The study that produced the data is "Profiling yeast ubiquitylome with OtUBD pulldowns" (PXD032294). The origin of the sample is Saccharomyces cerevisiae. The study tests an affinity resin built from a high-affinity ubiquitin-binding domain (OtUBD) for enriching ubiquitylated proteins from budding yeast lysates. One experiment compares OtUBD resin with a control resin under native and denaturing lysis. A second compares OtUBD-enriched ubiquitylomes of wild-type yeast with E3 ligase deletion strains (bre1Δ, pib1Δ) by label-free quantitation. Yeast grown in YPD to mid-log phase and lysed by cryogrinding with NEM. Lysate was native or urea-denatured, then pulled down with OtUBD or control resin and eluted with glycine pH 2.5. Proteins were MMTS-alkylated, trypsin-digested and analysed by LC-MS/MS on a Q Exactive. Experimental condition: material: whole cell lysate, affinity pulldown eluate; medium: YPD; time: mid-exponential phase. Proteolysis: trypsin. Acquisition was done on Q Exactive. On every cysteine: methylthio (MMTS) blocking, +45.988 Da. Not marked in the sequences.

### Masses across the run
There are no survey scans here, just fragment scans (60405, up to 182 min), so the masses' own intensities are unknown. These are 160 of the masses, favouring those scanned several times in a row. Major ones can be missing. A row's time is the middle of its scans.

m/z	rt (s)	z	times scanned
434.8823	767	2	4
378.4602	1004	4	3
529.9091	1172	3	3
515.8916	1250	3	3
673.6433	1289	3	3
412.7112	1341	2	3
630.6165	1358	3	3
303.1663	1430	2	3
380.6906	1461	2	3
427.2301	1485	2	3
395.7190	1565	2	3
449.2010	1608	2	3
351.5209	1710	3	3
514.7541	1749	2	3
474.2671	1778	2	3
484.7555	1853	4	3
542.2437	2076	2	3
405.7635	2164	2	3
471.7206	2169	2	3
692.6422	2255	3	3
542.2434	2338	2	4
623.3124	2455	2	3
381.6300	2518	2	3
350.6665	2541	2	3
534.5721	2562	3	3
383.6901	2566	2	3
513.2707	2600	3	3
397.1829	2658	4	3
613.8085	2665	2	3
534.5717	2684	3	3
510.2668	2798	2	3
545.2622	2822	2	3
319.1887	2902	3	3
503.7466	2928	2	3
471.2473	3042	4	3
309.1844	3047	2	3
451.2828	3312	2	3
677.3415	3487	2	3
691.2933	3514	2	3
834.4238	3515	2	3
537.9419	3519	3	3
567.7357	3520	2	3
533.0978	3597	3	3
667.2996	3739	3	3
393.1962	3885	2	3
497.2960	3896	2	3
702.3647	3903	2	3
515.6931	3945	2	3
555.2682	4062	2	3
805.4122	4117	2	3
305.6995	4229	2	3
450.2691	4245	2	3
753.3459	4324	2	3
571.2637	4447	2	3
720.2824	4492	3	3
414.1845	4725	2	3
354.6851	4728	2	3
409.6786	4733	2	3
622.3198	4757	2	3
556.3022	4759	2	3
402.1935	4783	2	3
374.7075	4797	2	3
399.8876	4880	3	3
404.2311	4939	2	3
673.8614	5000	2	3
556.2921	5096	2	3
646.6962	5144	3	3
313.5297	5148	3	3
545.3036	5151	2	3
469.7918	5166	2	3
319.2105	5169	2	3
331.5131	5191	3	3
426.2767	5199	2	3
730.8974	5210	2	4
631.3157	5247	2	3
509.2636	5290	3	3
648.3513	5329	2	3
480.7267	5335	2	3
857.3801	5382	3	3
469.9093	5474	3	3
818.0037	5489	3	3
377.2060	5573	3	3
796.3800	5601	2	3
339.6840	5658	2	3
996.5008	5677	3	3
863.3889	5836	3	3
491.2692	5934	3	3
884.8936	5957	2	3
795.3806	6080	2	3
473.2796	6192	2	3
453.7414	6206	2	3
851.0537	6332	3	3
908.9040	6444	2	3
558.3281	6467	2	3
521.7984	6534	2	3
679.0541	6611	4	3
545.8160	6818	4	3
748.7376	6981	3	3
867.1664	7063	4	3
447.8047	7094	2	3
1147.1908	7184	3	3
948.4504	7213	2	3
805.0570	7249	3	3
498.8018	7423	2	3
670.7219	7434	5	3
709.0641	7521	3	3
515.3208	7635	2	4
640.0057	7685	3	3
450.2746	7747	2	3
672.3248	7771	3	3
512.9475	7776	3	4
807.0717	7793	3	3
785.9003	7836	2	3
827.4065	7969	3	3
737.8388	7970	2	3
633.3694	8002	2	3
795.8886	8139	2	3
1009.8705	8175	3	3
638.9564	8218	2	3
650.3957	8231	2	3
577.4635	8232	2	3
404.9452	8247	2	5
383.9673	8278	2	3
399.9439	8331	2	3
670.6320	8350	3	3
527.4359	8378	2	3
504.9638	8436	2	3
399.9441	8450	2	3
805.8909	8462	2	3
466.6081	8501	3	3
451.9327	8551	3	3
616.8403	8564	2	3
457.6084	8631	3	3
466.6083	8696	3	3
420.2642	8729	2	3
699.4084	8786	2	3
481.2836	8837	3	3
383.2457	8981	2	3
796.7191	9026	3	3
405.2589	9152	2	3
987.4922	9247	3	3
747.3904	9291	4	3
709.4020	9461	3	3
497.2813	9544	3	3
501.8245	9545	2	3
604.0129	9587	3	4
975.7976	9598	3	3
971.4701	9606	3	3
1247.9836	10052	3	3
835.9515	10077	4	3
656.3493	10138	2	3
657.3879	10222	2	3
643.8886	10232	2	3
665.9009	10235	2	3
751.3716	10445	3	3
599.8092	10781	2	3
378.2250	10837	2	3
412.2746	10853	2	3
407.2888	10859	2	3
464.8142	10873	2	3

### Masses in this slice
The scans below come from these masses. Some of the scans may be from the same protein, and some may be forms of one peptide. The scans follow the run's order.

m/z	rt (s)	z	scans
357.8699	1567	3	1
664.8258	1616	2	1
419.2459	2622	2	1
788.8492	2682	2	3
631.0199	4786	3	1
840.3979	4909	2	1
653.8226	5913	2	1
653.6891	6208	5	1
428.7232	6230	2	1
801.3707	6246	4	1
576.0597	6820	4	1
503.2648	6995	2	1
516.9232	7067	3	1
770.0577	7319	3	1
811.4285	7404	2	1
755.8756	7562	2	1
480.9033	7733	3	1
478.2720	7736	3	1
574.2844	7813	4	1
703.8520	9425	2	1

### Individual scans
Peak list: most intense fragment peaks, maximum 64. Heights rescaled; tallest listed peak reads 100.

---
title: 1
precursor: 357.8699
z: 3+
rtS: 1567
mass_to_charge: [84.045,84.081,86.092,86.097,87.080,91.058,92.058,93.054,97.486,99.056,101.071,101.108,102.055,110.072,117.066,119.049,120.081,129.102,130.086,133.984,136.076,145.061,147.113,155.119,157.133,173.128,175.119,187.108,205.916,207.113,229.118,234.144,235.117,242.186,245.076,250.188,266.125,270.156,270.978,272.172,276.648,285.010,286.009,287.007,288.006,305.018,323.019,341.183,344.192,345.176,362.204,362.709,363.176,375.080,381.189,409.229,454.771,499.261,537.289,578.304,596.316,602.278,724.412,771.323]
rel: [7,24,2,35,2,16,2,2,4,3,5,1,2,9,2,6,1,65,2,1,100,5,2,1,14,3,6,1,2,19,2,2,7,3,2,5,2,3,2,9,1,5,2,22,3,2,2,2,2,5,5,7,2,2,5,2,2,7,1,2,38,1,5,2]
Annotated peaks:
- Imm-Y, 136.076
- y1-H2O, 129.102
- y5, 596.316
- Imm-L/I, 86.097
- Imm-K-NH3, 84.081
- a2, 207.113
- Imm-H, 110.072
- int PH, 235.117
- y6²⁺, 362.709
- y4, 499.261
- Imm-Q-NH3, 84.045
- y6, 724.412
- Imm-Q, 101.071
- y3, 362.204
- y3-NH3, 345.176
- int IK, 242.186
- y1, 147.113
- y1-NH3, 130.086
- y8²⁺, 454.771
- int PHQ, 363.176
- y2, 234.144
- y5-H2O, 578.304
- y3-H2O, 344.192
- int HQ, 266.125
- Imm-K, 101.108
Ranking:
* YAIKPHQSK (0.99)

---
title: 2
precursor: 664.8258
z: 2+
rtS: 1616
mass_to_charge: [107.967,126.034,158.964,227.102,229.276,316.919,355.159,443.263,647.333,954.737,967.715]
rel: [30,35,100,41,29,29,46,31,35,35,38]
Annotated peaks:
- b3, 355.159
- b2, 227.102
- y6, 647.333
- y4-H2O, 443.263
Ranking:
* PEQAQQGEQSVK (0.90)

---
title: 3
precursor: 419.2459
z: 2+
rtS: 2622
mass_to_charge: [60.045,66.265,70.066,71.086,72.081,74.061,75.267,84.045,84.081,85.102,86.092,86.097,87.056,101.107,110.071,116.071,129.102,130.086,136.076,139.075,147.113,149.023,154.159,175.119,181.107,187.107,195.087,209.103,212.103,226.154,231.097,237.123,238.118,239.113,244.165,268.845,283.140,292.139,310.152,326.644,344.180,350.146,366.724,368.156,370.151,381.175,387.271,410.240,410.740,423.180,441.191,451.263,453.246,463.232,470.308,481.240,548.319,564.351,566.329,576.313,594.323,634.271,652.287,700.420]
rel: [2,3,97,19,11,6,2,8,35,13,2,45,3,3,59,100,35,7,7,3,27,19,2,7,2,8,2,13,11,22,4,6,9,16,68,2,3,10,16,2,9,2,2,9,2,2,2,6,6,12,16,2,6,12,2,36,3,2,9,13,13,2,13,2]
Annotated peaks:
- Imm-P, 70.066
- y2, 244.165
- Imm-H, 110.071
- Imm-L/I, 86.097
- b4, 481.240
- y1-H2O, 129.102
- Imm-K-NH3, 84.081
- y1, 147.113
- y2-H2O, 226.154
- b2, 239.113
- b5, 594.323
- b5-H2O, 576.313
- b4-H2O, 463.232
- int TEL, 344.180
- b3, 368.156
- a5, 566.329
- Imm-E-H2O, 84.045
- y1-NH3, 130.086
- Imm-T, 74.061
- prec-H2O²⁺, 410.240
- a4, 453.246
- int TE, 231.097
- Imm-K, 101.107
- y6, 700.420
- b3-H2O, 350.146
Ranking:
* HTELIPK (0.99)

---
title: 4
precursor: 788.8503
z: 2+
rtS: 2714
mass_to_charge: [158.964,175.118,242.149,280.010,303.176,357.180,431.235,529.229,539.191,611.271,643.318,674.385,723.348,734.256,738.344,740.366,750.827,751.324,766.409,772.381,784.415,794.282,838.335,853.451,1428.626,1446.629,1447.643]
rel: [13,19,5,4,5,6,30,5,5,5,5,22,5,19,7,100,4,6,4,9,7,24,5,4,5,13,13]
Annotated peaks: none made
Ranking: unassigned

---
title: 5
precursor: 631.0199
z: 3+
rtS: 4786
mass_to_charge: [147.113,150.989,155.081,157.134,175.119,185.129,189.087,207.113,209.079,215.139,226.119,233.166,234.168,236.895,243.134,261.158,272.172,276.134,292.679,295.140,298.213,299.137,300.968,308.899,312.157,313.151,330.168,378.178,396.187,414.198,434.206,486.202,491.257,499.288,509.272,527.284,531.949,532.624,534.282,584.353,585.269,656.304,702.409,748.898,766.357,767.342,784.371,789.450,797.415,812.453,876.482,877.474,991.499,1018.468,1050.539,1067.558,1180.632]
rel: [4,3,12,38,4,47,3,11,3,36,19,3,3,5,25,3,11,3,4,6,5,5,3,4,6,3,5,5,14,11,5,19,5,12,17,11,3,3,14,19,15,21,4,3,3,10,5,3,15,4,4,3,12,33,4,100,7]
Annotated peaks:
- y10, 1067.558
- b2, 185.129
- a2, 157.134
- int TI, 215.139
- y5, 584.353
- int PGA, 226.119
- y16²⁺, 797.415
- y10²⁺, 534.282
- int PG, 155.081
- int PGAST, 414.198
- int PGASTI, 527.284
- y2, 272.172
- y11, 1180.632
- b3, 298.213
- int NPS, 299.137
- y5²⁺, 292.679
- y10-NH3, 1050.539
- y1, 175.119
- y7, 812.453
- y16³⁺, 531.949
- y15²⁺, 748.898
- int PGAS, 313.151
- int ST, 189.087
Ranking:
* AILPGASTIPASNNPSKPR (0.99)

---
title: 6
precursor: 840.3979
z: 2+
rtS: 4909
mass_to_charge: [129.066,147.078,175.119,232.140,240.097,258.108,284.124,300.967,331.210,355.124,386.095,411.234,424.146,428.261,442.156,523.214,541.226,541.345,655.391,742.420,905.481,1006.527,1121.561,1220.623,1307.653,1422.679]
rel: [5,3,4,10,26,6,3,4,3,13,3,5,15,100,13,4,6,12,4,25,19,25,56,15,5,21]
Annotated peaks:
- y4, 428.261
- y10, 1121.561
- b2-H2O, 240.097
- y9, 1006.527
- y7, 742.420
- y13, 1422.679
- y8, 905.481
- y11, 1220.623
- b4-H2O, 442.156
- b3-H2O, 355.124
- y5, 541.345
- y2, 232.140
- b5-H2O, 541.226
- b2, 258.108
- y4-NH3, 411.234
- y12, 1307.653
- y1, 175.119
- y6, 655.391
- y3, 331.210
Ranking:
* EQDSVDTYSNIPVGR (0.99)

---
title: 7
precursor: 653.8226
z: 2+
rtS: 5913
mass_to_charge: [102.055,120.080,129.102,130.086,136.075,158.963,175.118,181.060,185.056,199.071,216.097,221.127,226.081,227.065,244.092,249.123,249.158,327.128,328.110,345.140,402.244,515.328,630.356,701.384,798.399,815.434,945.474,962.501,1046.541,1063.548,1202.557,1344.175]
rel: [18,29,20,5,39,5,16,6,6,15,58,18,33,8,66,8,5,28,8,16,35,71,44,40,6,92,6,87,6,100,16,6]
Annotated peaks:
- y10, 1063.548
- y8, 815.434
- y9, 962.501
- y5, 515.328
- b2, 244.092
- a2, 216.097
- y6, 630.356
- y7, 701.384
- y4, 402.244
- b2-H2O, 226.081
- Imm-F, 120.080
- b3-H2O, 327.128
- int TF-CO, 221.127
- Imm-E, 102.055
- y1, 175.118
- b3, 345.140
- b2-NH3, 227.065
- int TF, 249.123
- b3-NH3, 328.110
- y9-NH3, 945.474
Ranking:
* NETFNADLGGLR (0.99)

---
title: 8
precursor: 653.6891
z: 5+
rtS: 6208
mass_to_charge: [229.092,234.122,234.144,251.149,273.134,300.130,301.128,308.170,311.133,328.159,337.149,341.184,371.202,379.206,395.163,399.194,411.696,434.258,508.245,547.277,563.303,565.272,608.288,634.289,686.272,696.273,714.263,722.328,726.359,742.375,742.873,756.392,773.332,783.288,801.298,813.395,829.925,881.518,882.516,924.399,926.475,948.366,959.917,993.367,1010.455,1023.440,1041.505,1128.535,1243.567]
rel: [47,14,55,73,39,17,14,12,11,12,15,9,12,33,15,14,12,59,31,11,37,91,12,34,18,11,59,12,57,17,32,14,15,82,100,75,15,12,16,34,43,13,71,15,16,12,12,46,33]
Annotated peaks:
- b8, 801.298
- b6, 565.272
- b8-H2O, 783.288
- y7, 813.395
- b2, 251.149
- y18²⁺, 959.917
- y4, 434.258
- b7, 714.263
- y6, 726.359
- y2, 234.144
- int NN, 229.092
- y10, 1128.535
- y8, 926.475
- y5, 563.303
- y17²⁺, 924.399
- b4, 379.206
- y11, 1243.567
- b5, 508.245
- a7, 686.272
- int ANN, 300.130
- int HGAE, 395.163
- int ANNV, 399.194
- b9, 948.366
- y9, 1041.505
- int NNV, 328.159
- b3, 308.170
Ranking:
* LHGAEGCSFANNVAAHDSGHDSDLSYESLSK (0.90)

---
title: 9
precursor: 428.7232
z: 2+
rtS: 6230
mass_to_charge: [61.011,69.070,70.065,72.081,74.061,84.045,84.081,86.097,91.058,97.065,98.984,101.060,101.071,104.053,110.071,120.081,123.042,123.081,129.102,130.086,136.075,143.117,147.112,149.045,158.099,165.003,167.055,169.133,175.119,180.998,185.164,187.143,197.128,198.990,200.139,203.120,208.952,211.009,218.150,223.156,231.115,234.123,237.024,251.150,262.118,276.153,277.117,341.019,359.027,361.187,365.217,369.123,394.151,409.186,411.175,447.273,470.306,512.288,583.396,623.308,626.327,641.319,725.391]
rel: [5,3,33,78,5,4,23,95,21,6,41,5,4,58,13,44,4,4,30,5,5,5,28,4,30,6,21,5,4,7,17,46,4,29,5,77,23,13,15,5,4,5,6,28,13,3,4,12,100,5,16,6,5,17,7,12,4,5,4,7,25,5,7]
Annotated peaks:
- Imm-V, 72.081
- a2, 203.120
- Imm-M, 104.053
- Imm-F, 120.081
- y1-H2O, 129.102
- y1, 147.112
- y5, 626.327
- Imm-K-NH3, 84.081
- int NFF, 409.186
- y3, 365.217
- y2, 218.150
- y6, 725.391
- y1-NH3, 130.086
- int VNF, 361.187
- y4, 512.288
- y2-H2O, 200.139
- b2, 231.115
Ranking:
* MVNFFAK (0.99)

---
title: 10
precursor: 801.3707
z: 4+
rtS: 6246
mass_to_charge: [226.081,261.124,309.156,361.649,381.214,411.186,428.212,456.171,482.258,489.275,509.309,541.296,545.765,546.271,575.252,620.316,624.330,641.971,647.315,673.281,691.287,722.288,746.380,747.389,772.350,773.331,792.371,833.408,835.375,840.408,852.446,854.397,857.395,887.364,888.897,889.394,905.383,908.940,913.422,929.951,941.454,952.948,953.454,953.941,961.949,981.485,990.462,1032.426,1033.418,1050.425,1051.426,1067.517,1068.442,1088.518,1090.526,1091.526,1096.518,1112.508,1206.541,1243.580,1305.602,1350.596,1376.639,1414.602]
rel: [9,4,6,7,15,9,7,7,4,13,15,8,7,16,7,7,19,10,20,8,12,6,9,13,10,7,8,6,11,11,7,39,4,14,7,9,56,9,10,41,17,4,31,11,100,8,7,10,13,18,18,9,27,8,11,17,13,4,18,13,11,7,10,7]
Annotated peaks: none made
Ranking: no peptide assigned

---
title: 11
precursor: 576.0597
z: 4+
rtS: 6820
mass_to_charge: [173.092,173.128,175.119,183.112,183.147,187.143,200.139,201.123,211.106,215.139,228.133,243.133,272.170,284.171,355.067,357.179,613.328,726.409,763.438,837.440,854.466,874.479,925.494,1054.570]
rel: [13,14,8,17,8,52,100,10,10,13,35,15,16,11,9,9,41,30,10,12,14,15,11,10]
Annotated peaks:
- a2, 200.139
- y5, 613.328
- b2, 228.133
- y6, 726.409
- int LS-H2O, 183.112
- int LE, 243.133
- int LS-CO, 173.128
- y7, 854.466
- int LE-CO, 215.139
- y7-NH3, 837.440
- y8, 925.494
- y2, 284.171
- b2-NH3, 211.106
- int LS, 201.123
- y9, 1054.570
- b3, 357.179
Ranking:
* NLEAPLRDPIQEAQLSELHK (0.90)

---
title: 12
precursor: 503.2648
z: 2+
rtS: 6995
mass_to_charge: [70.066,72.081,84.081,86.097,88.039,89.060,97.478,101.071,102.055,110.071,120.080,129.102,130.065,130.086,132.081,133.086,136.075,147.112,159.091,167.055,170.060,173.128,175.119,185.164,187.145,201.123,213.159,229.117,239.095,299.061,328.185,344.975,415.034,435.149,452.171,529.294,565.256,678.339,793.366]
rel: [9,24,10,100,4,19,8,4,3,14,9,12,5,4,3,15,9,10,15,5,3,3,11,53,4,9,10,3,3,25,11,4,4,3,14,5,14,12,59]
Annotated peaks:
- Imm-L/I, 86.097
- y6, 793.366
- a2, 185.164
- Imm-V, 72.081
- y4, 565.256
- y3, 452.171
- y5, 678.339
- b3, 328.185
- y1, 175.119
- b2, 213.159
- int DI-CO, 201.123
- Imm-Q, 101.071
- Imm-D, 88.039
- int DI, 229.117
- y3-NH3, 435.149
Ranking:
* LVDILCQR (0.99)

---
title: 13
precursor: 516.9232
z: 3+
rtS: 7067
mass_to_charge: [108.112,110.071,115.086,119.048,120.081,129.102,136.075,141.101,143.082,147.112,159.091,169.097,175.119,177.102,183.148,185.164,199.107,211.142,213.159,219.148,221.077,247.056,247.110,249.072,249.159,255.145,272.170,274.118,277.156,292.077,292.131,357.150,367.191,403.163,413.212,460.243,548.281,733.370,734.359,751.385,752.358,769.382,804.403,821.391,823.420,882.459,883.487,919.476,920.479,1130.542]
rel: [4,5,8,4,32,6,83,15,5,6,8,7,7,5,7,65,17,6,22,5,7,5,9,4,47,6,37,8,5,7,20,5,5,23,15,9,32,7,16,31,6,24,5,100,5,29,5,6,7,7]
Annotated peaks:
- Imm-Y, 136.075
- a2, 249.159
- y6-H2O, 751.385
- y7, 882.459
- y6, 769.382
- y3, 413.212
- int AAC, 292.077
- y9, 1130.542
- y1, 147.112
- y1-H2O, 129.102
- y6-NH3, 752.358
- Imm-H, 110.071
- b2, 277.156
Ranking:
* YIAACVINEIHEK (0.99)

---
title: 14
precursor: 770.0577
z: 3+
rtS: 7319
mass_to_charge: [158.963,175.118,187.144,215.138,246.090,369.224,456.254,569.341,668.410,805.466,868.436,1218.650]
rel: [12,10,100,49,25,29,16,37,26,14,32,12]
Annotated peaks:
- a2, 187.144
- b2, 215.138
- y5, 569.341
- y16²⁺, 868.436
- y3, 369.224
- y6, 668.410
- int MN, 246.090
- y4, 456.254
- y7, 805.466
- y11, 1218.650
- y1, 175.118
Ranking:
* TIMNIDATTEGENLHVLSPPR (0.90)

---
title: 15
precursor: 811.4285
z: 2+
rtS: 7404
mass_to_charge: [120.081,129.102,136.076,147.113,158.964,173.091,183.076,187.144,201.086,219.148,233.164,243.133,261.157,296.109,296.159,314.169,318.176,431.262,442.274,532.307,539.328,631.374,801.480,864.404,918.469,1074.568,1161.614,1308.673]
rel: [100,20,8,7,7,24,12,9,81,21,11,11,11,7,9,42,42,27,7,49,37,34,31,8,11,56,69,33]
Annotated peaks:
- Imm-F, 120.081
- b2, 201.086
- y13, 1161.614
- y12, 1074.568
- y6, 532.307
- b3, 314.169
- y4, 318.176
- y7, 631.374
- y14, 1308.673
- y9, 801.480
- y5, 431.262
- a2, 173.091
- y1-H2O, 129.102
- b2-H2O, 183.076
- y3, 261.157
- b3-H2O, 296.159
- y1, 147.113
Ranking:
* EALFSGSEGIVTIGGGK (0.99)

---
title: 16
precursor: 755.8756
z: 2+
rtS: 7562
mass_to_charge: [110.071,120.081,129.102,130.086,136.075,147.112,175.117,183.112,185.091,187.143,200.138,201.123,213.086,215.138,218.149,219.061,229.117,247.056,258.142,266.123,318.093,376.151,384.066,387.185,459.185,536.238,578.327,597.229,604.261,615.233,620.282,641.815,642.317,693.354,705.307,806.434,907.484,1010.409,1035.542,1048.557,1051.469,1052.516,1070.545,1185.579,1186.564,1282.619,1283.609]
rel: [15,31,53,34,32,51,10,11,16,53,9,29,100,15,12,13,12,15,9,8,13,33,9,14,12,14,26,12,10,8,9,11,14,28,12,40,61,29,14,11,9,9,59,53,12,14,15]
Annotated peaks:
- int DP, 213.086
- y8, 907.484
- y9, 1070.545
- y10, 1185.579
- y1-H2O, 129.102
- int TL-CO, 187.143
- y1, 147.112
- y7, 806.434
- y1-NH3, 130.086
- int PDY, 376.151
- Imm-Y, 136.075
- Imm-F, 120.081
- a2, 201.123
- y6, 693.354
- y5, 578.327
- int DP-CO, 185.091
- int TL, 215.138
- y11, 1282.619
- y11²⁺ iso1, 642.317
- b6, 705.307
- b2, 229.117
- y11²⁺, 641.815
- b5, 604.261
Ranking:
* LDPDYTLDNGFLK (0.99)

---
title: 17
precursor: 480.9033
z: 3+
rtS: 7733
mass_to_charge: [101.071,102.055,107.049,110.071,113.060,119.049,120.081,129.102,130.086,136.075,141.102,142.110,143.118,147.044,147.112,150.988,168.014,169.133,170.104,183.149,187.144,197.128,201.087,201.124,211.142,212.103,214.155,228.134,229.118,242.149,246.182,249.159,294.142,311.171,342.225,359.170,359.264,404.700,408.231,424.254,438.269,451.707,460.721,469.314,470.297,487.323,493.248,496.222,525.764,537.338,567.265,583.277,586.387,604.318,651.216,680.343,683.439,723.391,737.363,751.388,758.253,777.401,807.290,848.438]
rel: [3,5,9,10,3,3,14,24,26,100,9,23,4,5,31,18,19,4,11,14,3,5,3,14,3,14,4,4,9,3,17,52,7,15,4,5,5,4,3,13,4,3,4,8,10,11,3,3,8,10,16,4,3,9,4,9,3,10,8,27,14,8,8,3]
Annotated peaks:
- Imm-Y, 136.075
- y1, 147.112
- y1-NH3, 130.086
- y1-H2O, 129.102
- y7-H2O, 777.401
- b2, 228.134
- Imm-Q, 101.071
Ranking:
* NILGVCVSGQNYK (0.60)

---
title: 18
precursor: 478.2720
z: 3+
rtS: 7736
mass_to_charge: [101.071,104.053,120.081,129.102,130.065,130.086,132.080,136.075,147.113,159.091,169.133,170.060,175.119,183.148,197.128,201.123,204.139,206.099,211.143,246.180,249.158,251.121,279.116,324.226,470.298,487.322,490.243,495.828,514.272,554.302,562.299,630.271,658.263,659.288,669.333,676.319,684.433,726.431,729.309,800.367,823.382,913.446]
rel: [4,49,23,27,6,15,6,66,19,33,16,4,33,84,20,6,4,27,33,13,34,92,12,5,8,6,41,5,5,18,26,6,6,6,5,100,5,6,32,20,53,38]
Annotated peaks:
- Imm-M, 104.053
- y7, 913.446
- y1, 175.119
- y9²⁺, 562.299
- b2, 197.128
- y6, 800.367
- y4, 554.302
- a2, 169.133
- y5, 669.333
- int LPI, 324.226
Ranking:
* VPLPILMDHIER (0.99)

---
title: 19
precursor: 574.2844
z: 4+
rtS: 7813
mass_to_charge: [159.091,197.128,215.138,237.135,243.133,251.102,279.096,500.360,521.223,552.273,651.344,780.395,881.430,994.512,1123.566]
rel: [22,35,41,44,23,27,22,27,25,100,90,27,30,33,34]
Annotated peaks:
- b5, 552.273
- b6, 651.344
- b2, 237.135
- int LT, 215.138
- int LT-H2O, 197.128
- y9, 1123.566
- y8, 994.512
- y7, 881.430
- int DY-CO, 251.102
- b7, 780.395
- int EDYI, 521.223
- int IE, 243.133
- int DY, 279.096
Ranking:
* VHSLDVEDYIELTDNKEFK (0.90)

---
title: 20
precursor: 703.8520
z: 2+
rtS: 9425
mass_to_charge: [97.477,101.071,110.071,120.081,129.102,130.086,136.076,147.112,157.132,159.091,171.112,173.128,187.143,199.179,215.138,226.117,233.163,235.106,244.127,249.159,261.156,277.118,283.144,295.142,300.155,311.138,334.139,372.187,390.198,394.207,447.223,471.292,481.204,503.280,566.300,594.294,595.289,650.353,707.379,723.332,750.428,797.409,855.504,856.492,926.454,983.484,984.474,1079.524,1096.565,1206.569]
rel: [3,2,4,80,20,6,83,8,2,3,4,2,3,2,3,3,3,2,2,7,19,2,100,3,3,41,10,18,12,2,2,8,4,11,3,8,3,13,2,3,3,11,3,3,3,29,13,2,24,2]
Annotated peaks:
- a2, 283.144
- Imm-Y, 136.076
- Imm-F, 120.081
- b2, 311.138
- y8, 983.484
- y9, 1096.565
- y1-H2O, 129.102
- y2, 261.156
- y3-H2O, 372.187
- y5, 650.353
- y3, 390.198
- y6, 797.409
- y4, 503.280
- int GEF, 334.139
- y1, 147.112
- y1-NH3, 130.086
- int LG, 171.112
- int GEFF, 481.204
- y7, 926.454
- int FF, 295.142
- int LGE, 300.155
- int LGEF, 447.223
- y9-NH3, 1079.524
- y2-NH3, 244.127
- int EF, 277.118
Ranking:
* FYLGEFFIENK (0.99)

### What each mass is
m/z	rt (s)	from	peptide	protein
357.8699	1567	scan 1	YAIKPHQSK	VPS13
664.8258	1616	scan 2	PEQAQQGEQSVK	ASG1
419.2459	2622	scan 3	HTELIPK	VPS13
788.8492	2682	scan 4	no label	-
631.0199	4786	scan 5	AILPGASTIPASNNPSKPR	ASG1
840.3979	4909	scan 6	EQDSVDTYSNIPVGR	ASG1
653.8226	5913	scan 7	NETFNADLGGLR	VPS13
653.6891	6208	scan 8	LHGAEGCSFANNVAAHDSGHDSDLSYESLSK	MNN5
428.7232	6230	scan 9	MVNFFAK	VPS13
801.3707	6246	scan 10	no label	-
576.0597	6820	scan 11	NLEAPLRDPIQEAQLSELHK	VPS13
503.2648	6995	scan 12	LVDILCQR	VPS13
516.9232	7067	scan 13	YIAACVINEIHEK	VPS13
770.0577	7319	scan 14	TIMNIDATTEGENLHVLSPPR	VPS13
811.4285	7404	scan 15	EALFSGSEGIVTIGGGK	MNN5
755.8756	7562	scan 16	LDPDYTLDNGFLK	MNN5
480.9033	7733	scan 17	NILGVCVSGQNYK (uncertain)	VPS13, if the peptide is right
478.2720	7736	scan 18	VPLPILMDHIER	VPS13
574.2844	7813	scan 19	VHSLDVEDYIELTDNKEFK	VPS13
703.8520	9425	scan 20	FYLGEFFIENK	VPS13

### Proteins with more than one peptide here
- Scans 1, 3, 7, 9, 11, 12, 13, 14, 18, 19 and 20: 11 peptides of Intermembrane lipid transfer protein VPS13 (VPS13, Q07878). These scans cover residues 345-357, 388-407, 924-931, 949-967, 1179-1185, 1242-1252, 1469-1475, 1741-1752, 1940-1960, 2013-2021 and 2810-2821 of its 3144 residues. Scan 17 may belong here too.
- Scans 2, 5 and 6: 3 peptides of Activator of stress genes 1 (ASG1, P40467). These scans cover residues 2-13, 99-117 and 220-234 of its 964 residues.
- Scans 8, 15 and 16: 3 peptides of Alpha-1,2-mannosyltransferase MNN5 (MNN5, P46982). These scans cover residues 78-108, 143-159 and 458-470 of its 586 residues.